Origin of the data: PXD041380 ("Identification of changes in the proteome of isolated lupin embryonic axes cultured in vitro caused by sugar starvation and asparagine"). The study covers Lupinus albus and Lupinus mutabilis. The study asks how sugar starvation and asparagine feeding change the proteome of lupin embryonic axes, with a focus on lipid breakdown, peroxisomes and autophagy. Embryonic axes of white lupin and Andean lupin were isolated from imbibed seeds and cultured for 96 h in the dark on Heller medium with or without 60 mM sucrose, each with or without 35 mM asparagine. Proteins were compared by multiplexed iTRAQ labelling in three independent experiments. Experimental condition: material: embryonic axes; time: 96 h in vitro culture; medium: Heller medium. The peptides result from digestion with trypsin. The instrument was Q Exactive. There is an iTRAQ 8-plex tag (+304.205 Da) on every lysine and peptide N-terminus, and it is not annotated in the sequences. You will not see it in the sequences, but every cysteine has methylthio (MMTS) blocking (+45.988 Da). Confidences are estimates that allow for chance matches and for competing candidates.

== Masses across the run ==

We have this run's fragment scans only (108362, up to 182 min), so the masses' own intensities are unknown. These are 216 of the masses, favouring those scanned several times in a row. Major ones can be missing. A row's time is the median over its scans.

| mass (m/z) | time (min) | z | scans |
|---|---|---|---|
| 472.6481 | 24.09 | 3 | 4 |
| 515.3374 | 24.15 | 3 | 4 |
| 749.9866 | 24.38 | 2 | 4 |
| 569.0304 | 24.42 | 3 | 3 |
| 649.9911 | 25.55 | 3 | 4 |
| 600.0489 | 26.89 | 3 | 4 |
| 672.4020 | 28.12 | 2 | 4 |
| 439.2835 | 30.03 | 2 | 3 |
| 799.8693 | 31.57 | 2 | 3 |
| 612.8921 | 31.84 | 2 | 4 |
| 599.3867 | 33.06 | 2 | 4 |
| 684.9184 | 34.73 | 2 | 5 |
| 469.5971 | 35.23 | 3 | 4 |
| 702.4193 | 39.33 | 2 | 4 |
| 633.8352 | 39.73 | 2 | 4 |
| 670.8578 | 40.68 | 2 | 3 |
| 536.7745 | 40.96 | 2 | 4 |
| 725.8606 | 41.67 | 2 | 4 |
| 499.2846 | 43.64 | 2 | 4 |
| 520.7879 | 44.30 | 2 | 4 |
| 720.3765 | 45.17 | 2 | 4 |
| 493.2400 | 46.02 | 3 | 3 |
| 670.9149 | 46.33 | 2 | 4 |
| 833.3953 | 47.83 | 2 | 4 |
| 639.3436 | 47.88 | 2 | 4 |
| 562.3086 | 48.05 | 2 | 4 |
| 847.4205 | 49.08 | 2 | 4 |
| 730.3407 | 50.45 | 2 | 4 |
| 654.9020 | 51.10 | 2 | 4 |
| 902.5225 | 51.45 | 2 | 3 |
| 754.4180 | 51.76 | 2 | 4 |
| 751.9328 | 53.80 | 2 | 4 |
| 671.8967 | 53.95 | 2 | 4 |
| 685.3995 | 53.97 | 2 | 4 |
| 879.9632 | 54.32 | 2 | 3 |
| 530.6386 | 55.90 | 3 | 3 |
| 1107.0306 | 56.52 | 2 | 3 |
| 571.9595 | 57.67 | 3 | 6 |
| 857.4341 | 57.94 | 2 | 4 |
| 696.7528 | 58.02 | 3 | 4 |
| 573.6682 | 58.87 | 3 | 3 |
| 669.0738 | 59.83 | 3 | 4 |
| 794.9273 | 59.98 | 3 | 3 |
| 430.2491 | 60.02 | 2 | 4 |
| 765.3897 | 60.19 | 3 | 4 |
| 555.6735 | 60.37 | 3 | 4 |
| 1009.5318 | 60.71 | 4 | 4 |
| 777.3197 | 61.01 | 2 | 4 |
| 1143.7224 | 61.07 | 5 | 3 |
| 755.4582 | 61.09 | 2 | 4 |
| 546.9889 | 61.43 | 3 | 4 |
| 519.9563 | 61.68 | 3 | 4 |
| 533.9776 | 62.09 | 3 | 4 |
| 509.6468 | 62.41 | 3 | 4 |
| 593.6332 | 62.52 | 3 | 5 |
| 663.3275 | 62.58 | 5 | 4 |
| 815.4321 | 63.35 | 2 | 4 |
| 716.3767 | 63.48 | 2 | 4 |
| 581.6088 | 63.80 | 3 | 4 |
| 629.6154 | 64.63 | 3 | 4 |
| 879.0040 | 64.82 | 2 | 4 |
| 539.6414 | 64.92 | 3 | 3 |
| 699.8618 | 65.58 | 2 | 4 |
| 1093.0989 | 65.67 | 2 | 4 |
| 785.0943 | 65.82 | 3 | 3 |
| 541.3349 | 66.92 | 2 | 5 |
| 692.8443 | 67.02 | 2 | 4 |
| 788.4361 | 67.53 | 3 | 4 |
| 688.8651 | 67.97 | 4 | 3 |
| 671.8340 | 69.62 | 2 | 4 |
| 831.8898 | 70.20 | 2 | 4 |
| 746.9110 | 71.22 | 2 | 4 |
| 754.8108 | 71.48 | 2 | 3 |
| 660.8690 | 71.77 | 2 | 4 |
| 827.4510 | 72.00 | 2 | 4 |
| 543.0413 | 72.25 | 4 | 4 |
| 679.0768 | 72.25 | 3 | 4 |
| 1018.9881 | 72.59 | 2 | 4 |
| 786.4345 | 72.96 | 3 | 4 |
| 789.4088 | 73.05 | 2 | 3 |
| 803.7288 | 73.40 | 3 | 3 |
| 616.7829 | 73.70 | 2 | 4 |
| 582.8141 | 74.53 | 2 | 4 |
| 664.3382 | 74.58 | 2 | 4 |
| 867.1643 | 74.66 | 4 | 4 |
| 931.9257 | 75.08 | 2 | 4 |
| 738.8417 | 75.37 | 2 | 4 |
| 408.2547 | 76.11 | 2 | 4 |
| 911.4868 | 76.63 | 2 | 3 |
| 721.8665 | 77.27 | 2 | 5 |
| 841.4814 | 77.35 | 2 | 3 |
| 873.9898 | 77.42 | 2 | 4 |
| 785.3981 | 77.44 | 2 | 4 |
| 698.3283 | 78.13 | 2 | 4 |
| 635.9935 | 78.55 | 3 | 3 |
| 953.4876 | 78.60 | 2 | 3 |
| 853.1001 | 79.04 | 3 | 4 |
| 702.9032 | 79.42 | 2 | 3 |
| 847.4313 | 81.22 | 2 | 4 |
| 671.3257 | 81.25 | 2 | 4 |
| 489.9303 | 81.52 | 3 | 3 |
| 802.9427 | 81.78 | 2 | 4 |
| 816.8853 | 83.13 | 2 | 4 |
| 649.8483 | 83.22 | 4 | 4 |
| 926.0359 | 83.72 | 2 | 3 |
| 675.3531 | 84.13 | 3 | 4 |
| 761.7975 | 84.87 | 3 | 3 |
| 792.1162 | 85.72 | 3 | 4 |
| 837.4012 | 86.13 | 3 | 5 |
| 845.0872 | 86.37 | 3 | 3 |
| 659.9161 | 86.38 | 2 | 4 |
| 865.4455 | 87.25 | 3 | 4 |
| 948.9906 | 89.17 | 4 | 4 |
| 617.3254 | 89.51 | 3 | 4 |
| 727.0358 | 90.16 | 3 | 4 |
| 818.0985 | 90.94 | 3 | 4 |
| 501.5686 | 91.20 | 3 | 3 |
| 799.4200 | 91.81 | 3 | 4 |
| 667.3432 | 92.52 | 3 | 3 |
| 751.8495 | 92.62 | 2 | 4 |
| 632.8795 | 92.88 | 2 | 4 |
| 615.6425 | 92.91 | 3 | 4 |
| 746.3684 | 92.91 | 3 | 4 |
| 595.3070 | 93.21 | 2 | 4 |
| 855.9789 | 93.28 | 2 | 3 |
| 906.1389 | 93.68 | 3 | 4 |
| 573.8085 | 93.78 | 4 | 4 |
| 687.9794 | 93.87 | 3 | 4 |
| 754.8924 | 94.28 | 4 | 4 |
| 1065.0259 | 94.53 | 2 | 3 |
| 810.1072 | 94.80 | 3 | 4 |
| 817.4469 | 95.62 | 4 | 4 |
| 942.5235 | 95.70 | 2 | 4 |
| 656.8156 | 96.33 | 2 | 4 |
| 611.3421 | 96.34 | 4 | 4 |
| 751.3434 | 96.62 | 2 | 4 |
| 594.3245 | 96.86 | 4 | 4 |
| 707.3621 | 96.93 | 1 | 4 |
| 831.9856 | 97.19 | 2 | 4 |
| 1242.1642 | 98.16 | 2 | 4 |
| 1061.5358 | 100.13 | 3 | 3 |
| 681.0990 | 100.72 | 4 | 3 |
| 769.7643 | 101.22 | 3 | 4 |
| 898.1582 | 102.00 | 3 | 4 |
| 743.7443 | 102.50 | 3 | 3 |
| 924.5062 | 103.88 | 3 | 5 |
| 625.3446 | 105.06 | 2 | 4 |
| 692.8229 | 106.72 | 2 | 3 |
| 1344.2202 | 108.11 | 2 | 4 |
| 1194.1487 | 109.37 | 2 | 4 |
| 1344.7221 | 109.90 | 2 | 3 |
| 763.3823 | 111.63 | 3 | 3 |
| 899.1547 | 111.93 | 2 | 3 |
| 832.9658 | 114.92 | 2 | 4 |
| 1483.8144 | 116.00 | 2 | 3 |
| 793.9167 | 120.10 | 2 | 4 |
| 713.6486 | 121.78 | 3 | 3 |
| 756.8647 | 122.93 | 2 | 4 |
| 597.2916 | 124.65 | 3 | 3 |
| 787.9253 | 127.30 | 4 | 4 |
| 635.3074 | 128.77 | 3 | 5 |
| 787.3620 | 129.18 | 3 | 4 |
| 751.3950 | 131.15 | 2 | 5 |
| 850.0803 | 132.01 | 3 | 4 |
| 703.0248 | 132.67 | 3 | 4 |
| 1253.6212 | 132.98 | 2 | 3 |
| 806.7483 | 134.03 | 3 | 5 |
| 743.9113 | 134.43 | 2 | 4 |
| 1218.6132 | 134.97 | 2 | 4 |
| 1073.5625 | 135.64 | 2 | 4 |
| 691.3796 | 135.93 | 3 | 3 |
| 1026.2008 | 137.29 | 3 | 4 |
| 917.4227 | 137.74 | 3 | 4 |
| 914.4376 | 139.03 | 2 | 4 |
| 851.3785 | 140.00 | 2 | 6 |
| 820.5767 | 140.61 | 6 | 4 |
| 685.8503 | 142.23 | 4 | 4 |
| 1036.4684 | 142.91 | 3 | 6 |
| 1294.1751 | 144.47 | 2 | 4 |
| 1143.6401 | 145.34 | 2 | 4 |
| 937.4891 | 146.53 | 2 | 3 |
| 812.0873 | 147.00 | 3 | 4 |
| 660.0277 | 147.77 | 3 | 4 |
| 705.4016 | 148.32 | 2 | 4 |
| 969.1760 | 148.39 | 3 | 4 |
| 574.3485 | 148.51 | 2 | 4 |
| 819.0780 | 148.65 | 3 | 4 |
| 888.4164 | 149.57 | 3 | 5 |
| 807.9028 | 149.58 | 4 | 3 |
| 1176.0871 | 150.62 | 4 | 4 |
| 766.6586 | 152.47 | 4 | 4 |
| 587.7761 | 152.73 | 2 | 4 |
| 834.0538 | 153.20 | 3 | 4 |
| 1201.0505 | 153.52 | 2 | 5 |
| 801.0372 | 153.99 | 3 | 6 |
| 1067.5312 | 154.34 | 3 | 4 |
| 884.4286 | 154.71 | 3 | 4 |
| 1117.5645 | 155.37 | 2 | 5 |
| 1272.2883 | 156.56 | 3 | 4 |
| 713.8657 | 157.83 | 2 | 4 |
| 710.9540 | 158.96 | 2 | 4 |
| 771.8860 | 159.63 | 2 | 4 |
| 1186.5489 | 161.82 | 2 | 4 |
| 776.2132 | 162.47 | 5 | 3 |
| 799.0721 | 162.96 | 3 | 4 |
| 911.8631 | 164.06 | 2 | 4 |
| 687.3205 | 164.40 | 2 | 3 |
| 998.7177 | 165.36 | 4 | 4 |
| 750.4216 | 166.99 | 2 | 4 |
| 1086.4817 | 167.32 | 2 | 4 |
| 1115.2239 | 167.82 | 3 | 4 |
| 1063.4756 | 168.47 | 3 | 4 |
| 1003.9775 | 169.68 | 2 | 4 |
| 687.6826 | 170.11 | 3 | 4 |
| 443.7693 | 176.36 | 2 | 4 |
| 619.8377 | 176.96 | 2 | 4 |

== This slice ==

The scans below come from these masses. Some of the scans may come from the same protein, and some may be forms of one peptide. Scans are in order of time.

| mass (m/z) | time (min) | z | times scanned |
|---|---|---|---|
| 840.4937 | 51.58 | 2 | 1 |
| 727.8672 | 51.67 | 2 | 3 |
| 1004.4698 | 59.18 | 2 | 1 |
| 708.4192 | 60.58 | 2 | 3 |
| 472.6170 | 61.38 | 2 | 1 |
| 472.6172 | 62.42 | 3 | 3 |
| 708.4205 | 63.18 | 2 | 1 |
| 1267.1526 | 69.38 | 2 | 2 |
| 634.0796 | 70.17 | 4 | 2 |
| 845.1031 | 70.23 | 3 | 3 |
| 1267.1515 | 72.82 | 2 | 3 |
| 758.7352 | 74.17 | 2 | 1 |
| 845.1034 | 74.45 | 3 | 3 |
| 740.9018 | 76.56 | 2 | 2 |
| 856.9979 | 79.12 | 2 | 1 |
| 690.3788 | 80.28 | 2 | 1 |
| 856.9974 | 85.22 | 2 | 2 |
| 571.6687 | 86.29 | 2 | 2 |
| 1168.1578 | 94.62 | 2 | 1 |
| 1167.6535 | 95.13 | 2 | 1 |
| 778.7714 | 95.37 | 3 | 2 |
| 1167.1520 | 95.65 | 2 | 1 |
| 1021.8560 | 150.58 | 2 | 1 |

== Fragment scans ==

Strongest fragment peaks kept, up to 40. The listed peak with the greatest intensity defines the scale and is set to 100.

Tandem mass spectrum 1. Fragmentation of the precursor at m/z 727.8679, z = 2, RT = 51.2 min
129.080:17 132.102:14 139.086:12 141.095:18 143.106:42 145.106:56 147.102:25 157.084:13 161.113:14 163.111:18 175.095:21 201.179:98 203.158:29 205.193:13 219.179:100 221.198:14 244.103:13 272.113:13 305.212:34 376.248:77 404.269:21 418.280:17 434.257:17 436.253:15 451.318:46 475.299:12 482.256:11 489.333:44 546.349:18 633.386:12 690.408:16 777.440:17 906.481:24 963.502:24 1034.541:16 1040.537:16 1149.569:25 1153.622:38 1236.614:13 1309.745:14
Matched peaks:
mz,ion
132.102,y1 +L
376.248,b1 +A
489.333,b2 +I
546.349,b3 +G
633.386,b4 +S
690.408,b5 +G
777.440,b6 +S
906.481,b7 +E
963.502,b8 +G
1034.541,b9 +A
1149.569,b10 +D
305.212,cleaved tag
First choice: AIGSGSEGADSSL - very strong, 99%
Protein: Proteasome subunit alpha type (Lalb_Chr06g0163551, A0A6A4QC25, Lupinus albus)

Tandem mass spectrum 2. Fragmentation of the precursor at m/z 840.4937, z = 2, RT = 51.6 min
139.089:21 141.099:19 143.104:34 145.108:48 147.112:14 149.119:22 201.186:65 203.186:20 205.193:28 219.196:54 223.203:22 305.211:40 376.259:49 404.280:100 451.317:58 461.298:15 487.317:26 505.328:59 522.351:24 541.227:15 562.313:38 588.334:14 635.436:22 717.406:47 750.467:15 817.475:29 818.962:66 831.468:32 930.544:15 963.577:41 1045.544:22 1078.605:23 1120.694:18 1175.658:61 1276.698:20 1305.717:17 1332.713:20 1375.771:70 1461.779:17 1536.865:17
Matched peaks:
mz,ion
451.317,y1 +K
522.351,y2 +A
635.436,y3 +I
750.467,y4 +D
963.577,y6 +NV
1078.605,y7 +N[Deamidated]
1175.658,y8 +P
588.334,y8++
1276.698,y9 +T
404.280,b1 +V
505.328,b2 +T
717.406,b4 +PN[Deamidated]
1045.544,b7 +NVD
487.317,b2-H2O
541.227,int(PN[Deamidated]NVD)
305.211,cleaved tag
First choice: VTPN[Deamidated]NVDIAK - very strong, 99%
Protein: Proteasome subunit alpha type (Lalb_Chr06g0163551, A0A6A4QC25, Lupinus albus)

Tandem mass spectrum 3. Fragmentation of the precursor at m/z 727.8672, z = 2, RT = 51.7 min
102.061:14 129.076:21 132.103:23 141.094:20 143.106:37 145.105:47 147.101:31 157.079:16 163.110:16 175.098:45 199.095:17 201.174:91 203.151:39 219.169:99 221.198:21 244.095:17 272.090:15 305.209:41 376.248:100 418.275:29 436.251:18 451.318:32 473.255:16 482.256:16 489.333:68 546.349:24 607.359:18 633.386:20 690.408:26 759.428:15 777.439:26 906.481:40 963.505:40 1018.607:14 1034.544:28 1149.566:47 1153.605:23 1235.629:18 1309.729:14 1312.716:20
Same precursor as scan 1. The peaks in common include scan 1's b4, b5, b6, b7, b8, b9, b10 and y1.
Matched peaks:
mz,ion
132.103,y1 +L
376.248,b1 +A
489.333,b2 +I
546.349,b3 +G
633.386,b4 +S
690.408,b5 +G
777.439,b6 +S
906.481,b7 +E
963.505,b8 +G
1034.544,b9 +A
1149.566,b10 +D
759.428,b6-H2O
First choice: AIGSGSEGADSSL - very strong, 99%
Protein: Proteasome subunit alpha type (Lalb_Chr06g0163551, A0A6A4QC25, Lupinus albus)

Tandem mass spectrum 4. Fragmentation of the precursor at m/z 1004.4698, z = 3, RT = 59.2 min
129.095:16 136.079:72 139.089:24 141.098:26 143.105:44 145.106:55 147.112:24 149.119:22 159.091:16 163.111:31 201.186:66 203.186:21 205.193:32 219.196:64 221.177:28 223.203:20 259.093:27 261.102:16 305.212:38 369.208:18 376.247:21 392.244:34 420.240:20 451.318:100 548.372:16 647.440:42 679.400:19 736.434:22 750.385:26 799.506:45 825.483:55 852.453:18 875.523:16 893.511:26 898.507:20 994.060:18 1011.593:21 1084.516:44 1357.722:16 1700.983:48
Matched peaks: no ion series assigned
First choice: no confident match

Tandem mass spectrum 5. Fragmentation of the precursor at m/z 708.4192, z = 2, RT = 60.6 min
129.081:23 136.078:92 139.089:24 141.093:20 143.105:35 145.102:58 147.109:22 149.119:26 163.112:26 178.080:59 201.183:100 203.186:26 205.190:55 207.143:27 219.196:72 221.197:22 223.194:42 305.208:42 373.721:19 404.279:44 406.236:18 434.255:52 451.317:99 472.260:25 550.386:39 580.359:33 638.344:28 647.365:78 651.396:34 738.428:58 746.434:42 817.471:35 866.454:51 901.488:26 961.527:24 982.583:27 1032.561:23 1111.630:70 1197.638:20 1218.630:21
Matched peaks:
mz,ion
451.317,y1 +K
550.386,y2 +V
982.583,y6
434.255,b1 +E
638.344,b3 +GF
866.454,b5 +ID
First choice: EGFIDVK - very strong, 99%
Protein: Putative feruloyl esterase (Lalb_Chr13g0299681, A0A6A5NUC0, Lupinus albus)

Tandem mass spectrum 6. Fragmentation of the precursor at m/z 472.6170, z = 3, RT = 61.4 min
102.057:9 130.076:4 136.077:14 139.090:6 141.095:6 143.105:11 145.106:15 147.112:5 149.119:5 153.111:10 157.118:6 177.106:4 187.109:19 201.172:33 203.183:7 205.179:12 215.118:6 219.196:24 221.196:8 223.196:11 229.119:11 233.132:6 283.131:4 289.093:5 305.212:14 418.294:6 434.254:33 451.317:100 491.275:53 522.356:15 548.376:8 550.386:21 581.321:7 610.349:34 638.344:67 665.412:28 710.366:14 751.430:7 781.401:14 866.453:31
The same neutral mass as scan 5, at another charge. Shared peaks include that scan's b1, b3, b5, y1 and y2.
Matched peaks:
mz,ion
451.317,y1 +K
550.386,y2 +V
665.412,y3 +D
434.254,b1 +E
491.275,b2 +G
638.344,b3 +F
751.430,b4 +I
866.453,b5 +D
610.349,a3
229.119,int(ID)
305.212,cleaved tag
First choice: EGFIDVK - very strong, 99%
Protein: Putative feruloyl esterase (Lalb_Chr13g0299681, A0A6A5NUC0, Lupinus albus)

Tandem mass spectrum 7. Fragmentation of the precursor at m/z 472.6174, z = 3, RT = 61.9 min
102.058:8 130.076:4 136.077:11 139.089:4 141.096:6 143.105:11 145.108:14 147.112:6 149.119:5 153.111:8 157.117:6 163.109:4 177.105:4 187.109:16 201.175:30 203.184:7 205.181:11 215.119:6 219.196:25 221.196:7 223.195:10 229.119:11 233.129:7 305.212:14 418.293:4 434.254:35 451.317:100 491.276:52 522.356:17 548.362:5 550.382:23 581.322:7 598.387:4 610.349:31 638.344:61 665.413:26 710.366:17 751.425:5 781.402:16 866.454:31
The same precursor as scan 6. The peaks in common include scan 6's b1, b2, b3, b4, b5, y1, y2 and y3.
Matched peaks:
mz,ion
451.317,y1 +K
550.382,y2 +V
665.413,y3 +D
434.254,b1 +E
491.276,b2 +G
638.344,b3 +F
751.425,b4 +I
866.454,b5 +D
610.349,a3
229.119,int(ID)
305.212,cleaved tag
First choice: EGFIDVK - very strong, 99%
Protein: Putative feruloyl esterase (Lalb_Chr13g0299681, A0A6A5NUC0, Lupinus albus)

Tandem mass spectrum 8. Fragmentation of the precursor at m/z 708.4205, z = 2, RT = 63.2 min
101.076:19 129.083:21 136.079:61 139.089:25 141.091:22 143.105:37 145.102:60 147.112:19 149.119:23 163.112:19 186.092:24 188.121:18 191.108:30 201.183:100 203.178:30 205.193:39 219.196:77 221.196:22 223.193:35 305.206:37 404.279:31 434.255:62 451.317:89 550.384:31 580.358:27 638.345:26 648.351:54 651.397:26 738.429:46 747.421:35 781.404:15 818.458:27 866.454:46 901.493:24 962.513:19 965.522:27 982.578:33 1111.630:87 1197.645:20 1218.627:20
The same precursor as scan 5, but 3 min later. The peaks in common include scan 5's b1, b3, b5, y1, y2 and y6.
Matched peaks:
mz,ion
451.317,y1 +K
550.384,y2 +V
982.578,y6
434.255,b1 +E
638.345,b3 +GF
866.454,b5 +ID
965.522,b6 +V
First choice: EGFIDVK - strong, 95%
Protein: Putative feruloyl esterase (Lalb_Chr13g0299681, A0A6A5NUC0, Lupinus albus)

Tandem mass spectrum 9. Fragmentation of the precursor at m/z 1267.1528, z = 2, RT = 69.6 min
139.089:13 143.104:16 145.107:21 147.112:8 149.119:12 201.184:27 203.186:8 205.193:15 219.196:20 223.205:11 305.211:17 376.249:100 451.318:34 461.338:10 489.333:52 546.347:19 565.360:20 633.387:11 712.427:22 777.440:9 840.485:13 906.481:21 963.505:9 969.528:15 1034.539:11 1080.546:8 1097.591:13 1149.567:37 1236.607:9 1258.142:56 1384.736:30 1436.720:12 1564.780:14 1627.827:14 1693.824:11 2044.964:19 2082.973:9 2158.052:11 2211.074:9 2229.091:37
Relative to scan 1, this peptide measures about 1078.57 Da heavier. Recurring here: scan 1's b1, b2, b4, b6, b7, b8, b9 and b10.
Matched peaks:
mz,ion
451.318,y1 +K
565.360,y2 +N
712.427,y3 +F
840.485,y4 +Q
969.528,y5 +E
1097.591,y6 +Q
1384.736,y9 +SSL
1627.827,y12 +GAD
2044.964,y17
2158.052,y18 +I
376.249,b1 +A
489.333,b2 +I
633.387,b4 +GS
777.440,b6 +GS
906.481,b7 +E
963.505,b8 +G
1034.539,b9 +A
1149.567,b10 +D
1236.607,b11 +S
1436.720,b13 +SL
1564.780,b14 +Q
1693.824,b15 +E
2082.973,b18 +QFN
461.338,a2
1258.142,precursor-H2O++
305.211,cleaved tag
First choice: AIGSGSEGADSSLQEQFNK - very strong, 99%
Protein: Proteasome subunit alpha type (Lalb_Chr06g0163551, A0A6A4QC25, Lupinus albus)

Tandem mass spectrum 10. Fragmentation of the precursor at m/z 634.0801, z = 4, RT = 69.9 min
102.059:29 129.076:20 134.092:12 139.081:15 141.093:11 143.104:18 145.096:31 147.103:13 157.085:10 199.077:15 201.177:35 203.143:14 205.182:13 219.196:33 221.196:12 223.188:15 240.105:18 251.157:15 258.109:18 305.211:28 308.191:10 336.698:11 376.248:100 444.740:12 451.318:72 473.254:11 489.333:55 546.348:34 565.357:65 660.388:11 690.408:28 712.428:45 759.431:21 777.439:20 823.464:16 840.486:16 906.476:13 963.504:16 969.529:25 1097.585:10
The same neutral mass as scan 9, at another charge and at about the same time. The peaks in common include that scan's b7, b8, y1, y2, y3, y4, y5 and y6.
Matched peaks:
mz,ion
451.318,y1 +K
565.357,y2 +N
712.428,y3 +F
840.486,y4 +Q
969.529,y5 +E
1097.585,y6 +Q
376.248,b1 +A
489.333,b2 +I
546.348,b3 +G
690.408,b5 +SG
777.439,b6 +S
906.476,b7 +E
963.504,b8 +G
823.464,y4-NH3
759.431,b6-H2O
258.109,int(QE)
305.211,cleaved tag
First choice: AIGSGSEGADSSLQEQFNK - very strong, 99%
Protein: Proteasome subunit alpha type (Lalb_Chr06g0163551, A0A6A4QC25, Lupinus albus)

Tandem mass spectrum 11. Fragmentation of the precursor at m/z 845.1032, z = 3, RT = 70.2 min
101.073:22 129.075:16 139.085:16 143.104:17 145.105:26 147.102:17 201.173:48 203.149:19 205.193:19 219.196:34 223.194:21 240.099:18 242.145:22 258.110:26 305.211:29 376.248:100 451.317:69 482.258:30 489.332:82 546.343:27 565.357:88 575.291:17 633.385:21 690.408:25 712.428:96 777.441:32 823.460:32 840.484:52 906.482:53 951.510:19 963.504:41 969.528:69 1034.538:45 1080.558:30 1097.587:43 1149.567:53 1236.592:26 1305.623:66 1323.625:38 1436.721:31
The same neutral mass as scan 9, in a different charge state. The peaks in common include scan 9's b11, b13, y1, y2, y3, y4, y5 and y6.
Matched peaks:
mz,ion
451.317,y1 +K
565.357,y2 +N
712.428,y3 +F
840.484,y4 +Q
969.528,y5 +E
1097.587,y6 +Q
376.248,b1 +A
489.332,b2 +I
633.385,b4 +GS
690.408,b5 +G
777.441,b6 +S
906.482,b7 +E
963.504,b8 +G
1034.538,b9 +A
1149.567,b10 +D
1236.592,b11 +S
1323.625,b12 +S
1436.721,b13 +L
823.460,y4-NH3
951.510,y5-H2O
1080.558,y6-NH3
1305.623,b12-H2O
240.099,int(QE-H2O)
258.110,int(QE)
305.211,cleaved tag
First choice: AIGSGSEGADSSLQEQFNK - very strong, 99%
Protein: Proteasome subunit alpha type (Lalb_Chr06g0163551, A0A6A4QC25, Lupinus albus)

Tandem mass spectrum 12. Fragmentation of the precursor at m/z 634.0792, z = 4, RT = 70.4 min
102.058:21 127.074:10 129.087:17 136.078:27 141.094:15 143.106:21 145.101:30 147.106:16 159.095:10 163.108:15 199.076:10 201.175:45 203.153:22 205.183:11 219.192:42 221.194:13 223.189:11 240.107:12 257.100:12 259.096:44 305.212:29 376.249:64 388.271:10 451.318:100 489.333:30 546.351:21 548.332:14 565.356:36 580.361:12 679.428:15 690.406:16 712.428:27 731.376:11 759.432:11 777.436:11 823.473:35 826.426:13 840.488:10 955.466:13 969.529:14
Same neutral mass as scan 11, at another charge and at about the same time. Recurring here: that scan's b2, b5, b6, y1, y2, y3, y4 and y5.
Matched peaks:
mz,ion
451.318,y1 +K
565.356,y2 +N
712.428,y3 +F
840.488,y4 +Q
969.529,y5 +E
376.249,b1 +A
489.333,b2 +I
546.351,b3 +G
690.406,b5 +SG
777.436,b6 +S
548.332,y2-NH3
759.432,b6-H2O
305.212,cleaved tag
First choice: AIGSGSEGADSSLQEQFNK - very strong, 99%
Protein: Proteasome subunit alpha type (Lalb_Chr06g0163551, A0A6A4QC25, Lupinus albus)

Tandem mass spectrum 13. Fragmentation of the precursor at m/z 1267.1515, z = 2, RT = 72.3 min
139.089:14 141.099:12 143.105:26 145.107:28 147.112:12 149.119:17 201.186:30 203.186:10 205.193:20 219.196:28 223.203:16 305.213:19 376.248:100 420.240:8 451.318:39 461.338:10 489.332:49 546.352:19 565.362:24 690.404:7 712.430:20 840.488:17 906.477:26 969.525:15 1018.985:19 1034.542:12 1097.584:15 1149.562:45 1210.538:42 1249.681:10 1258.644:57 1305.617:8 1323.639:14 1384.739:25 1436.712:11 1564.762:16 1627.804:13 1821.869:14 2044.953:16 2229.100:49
Same neutral mass as scan 11, at another charge, but 2 min later. Recurring here: that scan's b12, b13, y1, y2, y3, y4, y5 and y6.
Matched peaks:
mz,ion
451.318,y1 +K
565.362,y2 +N
712.430,y3 +F
840.488,y4 +Q
969.525,y5 +E
1097.584,y6 +Q
1384.739,y9 +SSL
1627.804,y12 +GAD
2044.953,y17
376.248,b1 +A
489.332,b2 +I
546.352,b3 +G
690.404,b5 +SG
906.477,b7 +SE
1034.542,b9 +GA
1149.562,b10 +D
1323.639,b12 +SS
1436.712,b13 +L
1564.762,b14 +Q
1821.869,b16 +EQ
1305.617,b12-H2O
461.338,a2
1258.644,precursor-NH3++
305.213,cleaved tag
First choice: AIGSGSEGADSSLQEQFNK - very strong, 99%
Protein: Proteasome subunit alpha type (Lalb_Chr06g0163551, A0A6A4QC25, Lupinus albus)

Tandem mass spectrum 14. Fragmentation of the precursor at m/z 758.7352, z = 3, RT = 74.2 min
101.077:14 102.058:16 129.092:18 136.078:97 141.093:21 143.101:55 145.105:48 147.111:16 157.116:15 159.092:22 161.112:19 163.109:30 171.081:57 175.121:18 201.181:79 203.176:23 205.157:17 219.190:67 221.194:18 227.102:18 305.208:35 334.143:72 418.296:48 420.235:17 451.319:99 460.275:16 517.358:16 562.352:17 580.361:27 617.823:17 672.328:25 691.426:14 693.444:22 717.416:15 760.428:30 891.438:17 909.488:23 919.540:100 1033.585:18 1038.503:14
Matched peaks: no ion series assigned
First choice: no reliable match

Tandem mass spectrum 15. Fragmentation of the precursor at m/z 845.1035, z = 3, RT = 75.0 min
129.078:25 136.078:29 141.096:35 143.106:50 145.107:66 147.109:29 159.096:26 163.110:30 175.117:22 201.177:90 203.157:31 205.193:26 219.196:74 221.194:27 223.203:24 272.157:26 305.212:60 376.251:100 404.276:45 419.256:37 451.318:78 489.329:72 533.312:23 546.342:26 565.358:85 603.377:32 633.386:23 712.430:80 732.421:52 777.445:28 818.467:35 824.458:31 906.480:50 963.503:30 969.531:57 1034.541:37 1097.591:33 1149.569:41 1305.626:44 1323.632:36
The same neutral mass as scan 13, in a different charge state, but 3 min later. Recurring here: scan 13's b9, b10, b12, y1, y2, y3, y5 and y6.
Matched peaks:
mz,ion
451.318,y1 +K
565.358,y2 +N
712.430,y3 +F
969.531,y5 +EQ
1097.591,y6 +Q
376.251,b1 +A
489.329,b2 +I
633.386,b4 +GS
777.445,b6 +GS
906.480,b7 +E
963.503,b8 +G
1034.541,b9 +A
1149.569,b10 +D
1323.632,b12 +SS
1305.626,b12-H2O
305.212,cleaved tag
First choice: AIGSGSEGADSSLQEQFNK - very strong, 99%
Protein: Proteasome subunit alpha type (Lalb_Chr06g0163551, A0A6A4QC25, Lupinus albus)

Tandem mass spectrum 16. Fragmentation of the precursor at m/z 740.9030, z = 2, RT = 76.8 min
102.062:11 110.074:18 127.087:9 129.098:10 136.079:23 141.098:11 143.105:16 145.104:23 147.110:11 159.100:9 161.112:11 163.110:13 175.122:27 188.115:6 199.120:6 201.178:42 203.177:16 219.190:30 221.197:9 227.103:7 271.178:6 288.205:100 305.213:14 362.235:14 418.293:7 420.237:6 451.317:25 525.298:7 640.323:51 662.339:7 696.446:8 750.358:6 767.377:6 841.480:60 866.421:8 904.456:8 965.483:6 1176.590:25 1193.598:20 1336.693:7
Matched peaks:
mz,ion
175.122,y1 +R
288.205,y2 +I
841.480,y7
362.235,b1 +G
525.298,b2 +Y
640.323,b3 +D
866.421,b5 +PE
965.483,b6 +V
1193.598,b8 +ID
271.178,y2-NH3
227.103,int(PE)
305.213,cleaved tag
First choice: GYDPEVIDIR - very strong, 99%
Protein: pyruvate dehydrogenase (acetyl-transferring) (Lalb_Chr13g0293861, A0A6A5NWU0, Lupinus albus)

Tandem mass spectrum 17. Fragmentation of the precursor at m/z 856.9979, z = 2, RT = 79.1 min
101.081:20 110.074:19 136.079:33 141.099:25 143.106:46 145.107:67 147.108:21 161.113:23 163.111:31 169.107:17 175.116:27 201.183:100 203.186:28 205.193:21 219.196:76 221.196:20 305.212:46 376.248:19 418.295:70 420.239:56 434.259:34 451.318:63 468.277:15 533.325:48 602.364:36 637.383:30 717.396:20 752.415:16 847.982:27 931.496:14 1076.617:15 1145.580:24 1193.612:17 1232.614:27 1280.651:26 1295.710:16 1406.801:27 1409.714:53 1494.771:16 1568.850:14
Matched peaks:
mz,ion
451.318,y1 +K
637.383,y3 +GE
752.415,y4 +D
1295.710,y9
418.295,b1 +I
1076.617,b7
717.396,b4-H2O
847.982,precursor-H2O++
305.212,cleaved tag
First choice: ITESLLDGEK - strong, 90%
Protein: Glycosyltransferase (Lalb_Chr08g0238021, A0A6A4Q478, Lupinus albus)

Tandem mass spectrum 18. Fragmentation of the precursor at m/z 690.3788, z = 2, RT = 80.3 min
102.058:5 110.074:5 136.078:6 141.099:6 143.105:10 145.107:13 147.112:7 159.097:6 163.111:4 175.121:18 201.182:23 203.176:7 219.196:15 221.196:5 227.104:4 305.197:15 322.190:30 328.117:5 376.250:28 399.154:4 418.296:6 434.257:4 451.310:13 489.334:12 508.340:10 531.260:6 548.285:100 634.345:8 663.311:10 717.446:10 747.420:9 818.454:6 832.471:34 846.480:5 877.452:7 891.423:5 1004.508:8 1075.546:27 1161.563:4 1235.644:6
Matched peaks:
mz,ion
175.121,y1 +R
322.190,y2 +F
548.285,y4 +PE
663.311,y5 +D
891.423,y7 +LD
1004.508,y8 +L
376.250,b1 +A
489.334,b2 +L
717.446,b4 +LD
832.471,b5 +D
531.260,y4-NH3
227.104,int(PE)
328.117,int(DDP)
First choice: ALLDDPEFR - very strong, 99%
Protein: L-ascorbate peroxidase (Lalb_Chr19g0139161, A0A6A5ND17, Lupinus albus)

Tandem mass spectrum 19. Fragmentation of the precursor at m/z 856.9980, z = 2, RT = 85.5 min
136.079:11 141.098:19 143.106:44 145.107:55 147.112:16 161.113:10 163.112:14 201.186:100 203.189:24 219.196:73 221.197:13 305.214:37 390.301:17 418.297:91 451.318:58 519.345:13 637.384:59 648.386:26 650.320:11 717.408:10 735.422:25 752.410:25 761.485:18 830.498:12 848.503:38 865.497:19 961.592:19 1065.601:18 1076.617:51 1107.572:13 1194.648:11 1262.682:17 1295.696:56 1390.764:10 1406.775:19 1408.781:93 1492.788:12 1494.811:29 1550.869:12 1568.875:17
Same precursor as scan 17, but 6 min later. The peaks in common include that scan's b1, b7, y1, y3, y4 and y9.
Matched peaks:
mz,ion
451.318,y1 +K
637.384,y3 +GE
752.410,y4 +D
865.497,y5 +L
1065.601,y7 +SL
1194.648,y8 +E
1295.696,y9 +T
418.297,b1 +I
519.345,b2 +T
648.386,b3 +E
735.422,b4 +S
848.503,b5 +L
961.592,b6 +L
1076.617,b7 +D
1262.682,b9 +GE
717.408,b4-H2O
830.498,b5-H2O
390.301,a1
305.214,cleaved tag
First choice: ITESLLDGEK - very strong, 99%
Protein: Glycosyltransferase (Lalb_Chr08g0238021, A0A6A4Q478, Lupinus albus)

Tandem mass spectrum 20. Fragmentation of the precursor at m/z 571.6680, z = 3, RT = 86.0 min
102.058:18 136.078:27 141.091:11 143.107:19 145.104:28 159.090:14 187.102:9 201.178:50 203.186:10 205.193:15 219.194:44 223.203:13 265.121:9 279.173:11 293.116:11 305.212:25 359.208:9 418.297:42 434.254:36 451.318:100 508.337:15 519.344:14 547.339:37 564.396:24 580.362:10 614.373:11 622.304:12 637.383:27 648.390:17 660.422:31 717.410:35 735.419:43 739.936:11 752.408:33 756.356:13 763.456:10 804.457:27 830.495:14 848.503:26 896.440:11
Same neutral mass as scan 19, at another charge. The peaks in common include scan 19's b1, b2, b3, b4, b5, y1, y3 and y4.
Matched peaks:
mz,ion
451.318,y1 +K
580.362,y2 +E
637.383,y3 +G
752.408,y4 +D
418.297,b1 +I
519.344,b2 +T
648.390,b3 +E
735.419,b4 +S
848.503,b5 +L
717.410,b4-H2O
830.495,b5-H2O
305.212,cleaved tag
First choice: ITESLLDGEK - very strong, 99%
Protein: Glycosyltransferase (Lalb_Chr08g0238021, A0A6A4Q478, Lupinus albus)

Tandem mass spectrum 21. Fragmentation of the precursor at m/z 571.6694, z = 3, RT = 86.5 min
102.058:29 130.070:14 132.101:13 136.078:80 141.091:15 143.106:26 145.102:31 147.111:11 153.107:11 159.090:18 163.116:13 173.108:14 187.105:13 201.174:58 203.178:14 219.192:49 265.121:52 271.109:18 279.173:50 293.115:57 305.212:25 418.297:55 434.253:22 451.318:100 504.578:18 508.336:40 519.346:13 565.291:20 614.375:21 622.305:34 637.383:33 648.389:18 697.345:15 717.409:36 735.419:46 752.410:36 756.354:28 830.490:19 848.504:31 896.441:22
The same precursor as scan 20. The peaks in common include scan 20's b1, b2, b3, b4, b5, y1, y3 and y4.
Matched peaks:
mz,ion
451.318,y1 +K
637.383,y3 +GE
752.410,y4 +D
418.297,b1 +I
519.346,b2 +T
648.389,b3 +E
735.419,b4 +S
848.504,b5 +L
717.409,b4-H2O
830.490,b5-H2O
305.212,cleaved tag
First choice: ITESLLDGEK - very strong, 99%
Protein: Glycosyltransferase (Lalb_Chr08g0238021, A0A6A4Q478, Lupinus albus)

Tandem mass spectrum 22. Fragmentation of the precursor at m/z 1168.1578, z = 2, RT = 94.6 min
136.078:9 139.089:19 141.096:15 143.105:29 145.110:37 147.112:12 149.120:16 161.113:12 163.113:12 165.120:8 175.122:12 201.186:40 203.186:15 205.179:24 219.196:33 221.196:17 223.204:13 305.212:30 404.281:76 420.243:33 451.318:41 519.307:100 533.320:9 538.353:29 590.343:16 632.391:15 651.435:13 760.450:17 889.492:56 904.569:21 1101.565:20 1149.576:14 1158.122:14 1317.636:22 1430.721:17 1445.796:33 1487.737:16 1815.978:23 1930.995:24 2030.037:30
Matched peaks:
mz,ion
451.318,y1 +K
538.353,y2 +S
651.435,y3 +I
904.569,y6 +GPV
1445.796,y11
1815.978,y15
1930.995,y16 +N[Deamidated]
404.281,b1 +V
519.307,b2 +N[Deamidated]
590.343,b3 +A
760.450,b5 +GI
889.492,b6 +E
1101.565,b8 +PD
1317.636,b10 +TD
1430.721,b11 +L
1487.737,b12 +G
305.212,cleaved tag
First choice: VN[Deamidated]AGIEPDTDLGPVISK picked at isotope +1 - moderate, 70%
Protein: methylmalonate-semialdehyde dehydrogenase (CoA acylating) (Lalb_Chr16g0383021, A0A6A4NTX5, Lupinus albus), if the peptide is right

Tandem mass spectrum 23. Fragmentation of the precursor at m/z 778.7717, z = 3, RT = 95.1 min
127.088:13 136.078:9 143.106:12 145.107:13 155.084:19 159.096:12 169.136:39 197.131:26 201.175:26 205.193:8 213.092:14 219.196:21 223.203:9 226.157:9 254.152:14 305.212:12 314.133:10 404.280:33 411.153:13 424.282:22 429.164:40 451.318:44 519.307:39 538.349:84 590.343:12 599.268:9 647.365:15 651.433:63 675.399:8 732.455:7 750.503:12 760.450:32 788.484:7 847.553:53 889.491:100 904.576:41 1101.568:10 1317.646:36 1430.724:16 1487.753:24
Matched peaks:
mz,ion
451.318,y1 +K
538.349,y2 +S
651.433,y3 +I
750.503,y4 +V
847.553,y5 +P
424.282,y5++
904.576,y6 +G
404.280,b1 +V
519.307,b2 +N[Deamidated]
590.343,b3 +A
647.365,b4 +G
760.450,b5 +I
889.491,b6 +E
1101.568,b8 +PD
1317.646,b10 +TD
1430.724,b11 +L
1487.753,b12 +G
732.455,a5
314.133,int(PDT)
429.164,int(PDTD)
599.268,int(PDTDLG)
305.212,cleaved tag
First choice: VN[Deamidated]AGIEPDTDLGPVISK - very strong, 99%
Protein: methylmalonate-semialdehyde dehydrogenase (CoA acylating) (Lalb_Chr16g0383021, A0A6A4NTX5, Lupinus albus)

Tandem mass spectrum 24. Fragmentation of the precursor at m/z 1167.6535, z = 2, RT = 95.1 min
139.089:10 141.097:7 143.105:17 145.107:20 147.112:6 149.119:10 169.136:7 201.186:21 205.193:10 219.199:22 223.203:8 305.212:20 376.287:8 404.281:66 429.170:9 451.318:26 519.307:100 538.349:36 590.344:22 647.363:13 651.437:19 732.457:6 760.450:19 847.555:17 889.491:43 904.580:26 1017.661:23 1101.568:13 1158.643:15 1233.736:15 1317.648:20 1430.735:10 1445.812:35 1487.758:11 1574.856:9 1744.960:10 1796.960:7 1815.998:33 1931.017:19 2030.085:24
Same neutral mass as scan 23, at another charge and at about the same time. Recurring here: that scan's b10, b11, b12, y1, y2, y3, y5 and y6.
Matched peaks:
mz,ion
451.318,y1 +K
538.349,y2 +S
651.437,y3 +I
847.555,y5 +PV
904.580,y6 +G
1017.661,y7 +L
1233.736,y9 +TD
1445.812,y11 +PD
1574.856,y12 +E
1744.960,y14 +GI
1815.998,y15 +A
1931.017,y16 +N[Deamidated]
404.281,b1 +V
519.307,b2 +N[Deamidated]
590.344,b3 +A
647.363,b4 +G
760.450,b5 +I
889.491,b6 +E
1101.568,b8 +PD
1317.648,b10 +TD
1430.735,b11 +L
1487.758,b12 +G
1796.960,b15 +PVI
376.287,a1
732.457,a5
1158.643,precursor-H2O++
305.212,cleaved tag
First choice: VN[Deamidated]AGIEPDTDLGPVISK - very strong, 99%
Protein: methylmalonate-semialdehyde dehydrogenase (CoA acylating) (Lalb_Chr16g0383021, A0A6A4NTX5, Lupinus albus)

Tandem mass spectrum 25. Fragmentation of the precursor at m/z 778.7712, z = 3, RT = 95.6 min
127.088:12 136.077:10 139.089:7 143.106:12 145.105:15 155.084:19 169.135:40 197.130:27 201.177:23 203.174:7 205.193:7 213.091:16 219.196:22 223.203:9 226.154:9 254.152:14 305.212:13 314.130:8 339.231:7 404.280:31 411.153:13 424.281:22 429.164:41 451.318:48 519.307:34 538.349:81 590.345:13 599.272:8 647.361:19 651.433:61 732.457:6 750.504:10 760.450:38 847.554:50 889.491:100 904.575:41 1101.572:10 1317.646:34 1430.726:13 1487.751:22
The same neutral mass as scan 24, at another charge and at about the same time. The peaks in common include that scan's b10, b11, b12, y1, y2, y3, y5 and y6.
Matched peaks:
mz,ion
451.318,y1 +K
538.349,y2 +S
651.433,y3 +I
750.504,y4 +V
847.554,y5 +P
424.281,y5++
904.575,y6 +G
404.280,b1 +V
519.307,b2 +N[Deamidated]
590.345,b3 +A
647.361,b4 +G
760.450,b5 +I
889.491,b6 +E
1101.572,b8 +PD
1317.646,b10 +TD
1430.726,b11 +L
1487.751,b12 +G
732.457,a5
429.164,int(PDTD)
305.212,cleaved tag
First choice: VN[Deamidated]AGIEPDTDLGPVISK - very strong, 99%
Protein: methylmalonate-semialdehyde dehydrogenase (CoA acylating) (Lalb_Chr16g0383021, A0A6A4NTX5, Lupinus albus)

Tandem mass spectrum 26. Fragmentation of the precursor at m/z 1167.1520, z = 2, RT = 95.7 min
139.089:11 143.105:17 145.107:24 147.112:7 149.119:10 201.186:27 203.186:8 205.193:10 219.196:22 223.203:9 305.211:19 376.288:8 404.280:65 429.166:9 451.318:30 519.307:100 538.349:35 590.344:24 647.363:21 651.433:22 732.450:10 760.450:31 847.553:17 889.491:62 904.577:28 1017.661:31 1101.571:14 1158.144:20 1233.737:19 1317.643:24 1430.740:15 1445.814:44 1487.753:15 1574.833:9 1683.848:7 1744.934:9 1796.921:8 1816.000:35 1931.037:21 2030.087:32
Against scan 25, this peptide measures about 1.00 Da lighter. Recurring here: scan 25's b1, y1, y2, y3, y5 and y6.
Matched peaks:
mz,ion
451.318,y1 +K
538.349,y2 +S
651.433,y3 +I
847.553,y5 +PV
904.577,y6 +G
1017.661,y7 +L
1233.737,y9 +TD
1445.814,y11 +PD
1816.000,y15
404.280,b1 +V
376.288,a1
305.211,cleaved tag
First choice: VNAGIEPDTDLGPVISK - strong, 90%
Protein: methylmalonate-semialdehyde dehydrogenase (CoA acylating) (Lalb_Chr16g0383021, A0A6A4NTX5, Lupinus albus)

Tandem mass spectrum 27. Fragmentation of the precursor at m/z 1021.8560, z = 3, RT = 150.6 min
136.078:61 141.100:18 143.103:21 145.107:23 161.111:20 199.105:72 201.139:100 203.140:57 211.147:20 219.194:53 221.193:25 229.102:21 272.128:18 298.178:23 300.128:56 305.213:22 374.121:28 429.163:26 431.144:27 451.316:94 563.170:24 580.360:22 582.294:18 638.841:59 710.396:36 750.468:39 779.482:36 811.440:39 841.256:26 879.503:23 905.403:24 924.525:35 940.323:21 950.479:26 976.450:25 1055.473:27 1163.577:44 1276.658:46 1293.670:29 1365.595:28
Matched peaks:
mz,ion
451.316,y1 +K
580.360,y2 +E
750.468,y4 +GL
879.503,y5 +E
1293.670,y9
950.479,b7
1163.577,b9 +VN
1276.658,b10 +L
582.294,y8-NH3++
638.841,y9-NH3++
136.078,imm(Y)
305.213,cleaved tag
First choice: SLGN[Deamidated]TGDVNLYAQMIDDAEGLEK picked at isotope +1 - strong, 90%
Protein: Importin subunit alpha (Lalb_Chr18g0058931, A0A6A5P075, Lupinus albus)

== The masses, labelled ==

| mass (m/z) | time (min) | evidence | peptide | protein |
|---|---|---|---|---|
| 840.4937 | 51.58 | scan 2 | VTPN[Deamidated]NVDIAK | Proteasome subunit alpha type (A0A6A4QC25) |
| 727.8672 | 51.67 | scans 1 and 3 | AIGSGSEGADSSL | Proteasome subunit alpha type (A0A6A4QC25) |
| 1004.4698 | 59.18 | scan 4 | unknown | - |
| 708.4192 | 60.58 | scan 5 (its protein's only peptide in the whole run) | EGFIDVK | Putative feruloyl esterase (A0A6A5NUC0) (rests on one peptide) |
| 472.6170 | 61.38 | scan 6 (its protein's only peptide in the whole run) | EGFIDVK | Putative feruloyl esterase (A0A6A5NUC0) (rests on one peptide) |
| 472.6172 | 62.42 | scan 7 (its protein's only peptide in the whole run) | EGFIDVK | Putative feruloyl esterase (A0A6A5NUC0) (rests on one peptide) |
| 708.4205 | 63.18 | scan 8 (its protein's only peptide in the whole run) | EGFIDVK | Putative feruloyl esterase (A0A6A5NUC0) (rests on one peptide) |
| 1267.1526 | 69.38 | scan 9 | AIGSGSEGADSSLQEQFNK | Proteasome subunit alpha type (A0A6A4QC25) |
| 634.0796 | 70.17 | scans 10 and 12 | AIGSGSEGADSSLQEQFNK | Proteasome subunit alpha type (A0A6A4QC25) |
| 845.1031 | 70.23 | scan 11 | AIGSGSEGADSSLQEQFNK | Proteasome subunit alpha type (A0A6A4QC25) |
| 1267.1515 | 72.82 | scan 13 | AIGSGSEGADSSLQEQFNK | Proteasome subunit alpha type (A0A6A4QC25) |
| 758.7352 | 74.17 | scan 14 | unknown | - |
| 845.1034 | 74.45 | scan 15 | AIGSGSEGADSSLQEQFNK | Proteasome subunit alpha type (A0A6A4QC25) |
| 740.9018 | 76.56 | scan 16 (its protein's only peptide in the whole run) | GYDPEVIDIR | pyruvate dehydrogenase (acetyl-transferring) (A0A6A5NWU0) (rests on one peptide) |
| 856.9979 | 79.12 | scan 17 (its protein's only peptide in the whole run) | ITESLLDGEK | Glycosyltransferase (A0A6A4Q478) (rests on one peptide) |
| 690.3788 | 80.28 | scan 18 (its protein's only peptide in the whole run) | ALLDDPEFR | L-ascorbate peroxidase (A0A6A5ND17) (rests on one peptide) |
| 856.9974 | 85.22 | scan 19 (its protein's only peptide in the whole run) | ITESLLDGEK | Glycosyltransferase (A0A6A4Q478) (rests on one peptide) |
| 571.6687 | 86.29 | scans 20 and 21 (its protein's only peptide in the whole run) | ITESLLDGEK | Glycosyltransferase (A0A6A4Q478) (rests on one peptide) |
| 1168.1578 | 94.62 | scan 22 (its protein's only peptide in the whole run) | VN[Deamidated]AGIEPDTDLGPVISK picked at isotope +1 (uncertain) | methylmalonate-semialdehyde dehydrogenase (CoA acylating) (A0A6A4NTX5), if the peptide is right (rests on one peptide) |
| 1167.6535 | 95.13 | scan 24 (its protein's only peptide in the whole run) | VN[Deamidated]AGIEPDTDLGPVISK | methylmalonate-semialdehyde dehydrogenase (CoA acylating) (A0A6A4NTX5) (rests on one peptide) |
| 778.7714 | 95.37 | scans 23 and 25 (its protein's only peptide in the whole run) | VN[Deamidated]AGIEPDTDLGPVISK | methylmalonate-semialdehyde dehydrogenase (CoA acylating) (A0A6A4NTX5) (rests on one peptide) |
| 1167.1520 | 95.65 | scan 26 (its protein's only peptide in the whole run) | VNAGIEPDTDLGPVISK | methylmalonate-semialdehyde dehydrogenase (CoA acylating) (A0A6A4NTX5) (rests on one peptide) |
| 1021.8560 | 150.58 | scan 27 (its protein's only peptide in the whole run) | SLGN[Deamidated]TGDVNLYAQMIDDAEGLEK picked at isotope +1 | Importin subunit alpha (A0A6A5P075) (rests on one peptide) |

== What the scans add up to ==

- Scans 1, 2, 3, 9, 10, 11, 12, 13 and 15: 3 peptides of Proteasome subunit alpha type (Lalb_Chr06g0163551, A0A6A4QC25, Lupinus albus). These scans cover residues 167-185 and 208-217 of its 237 residues.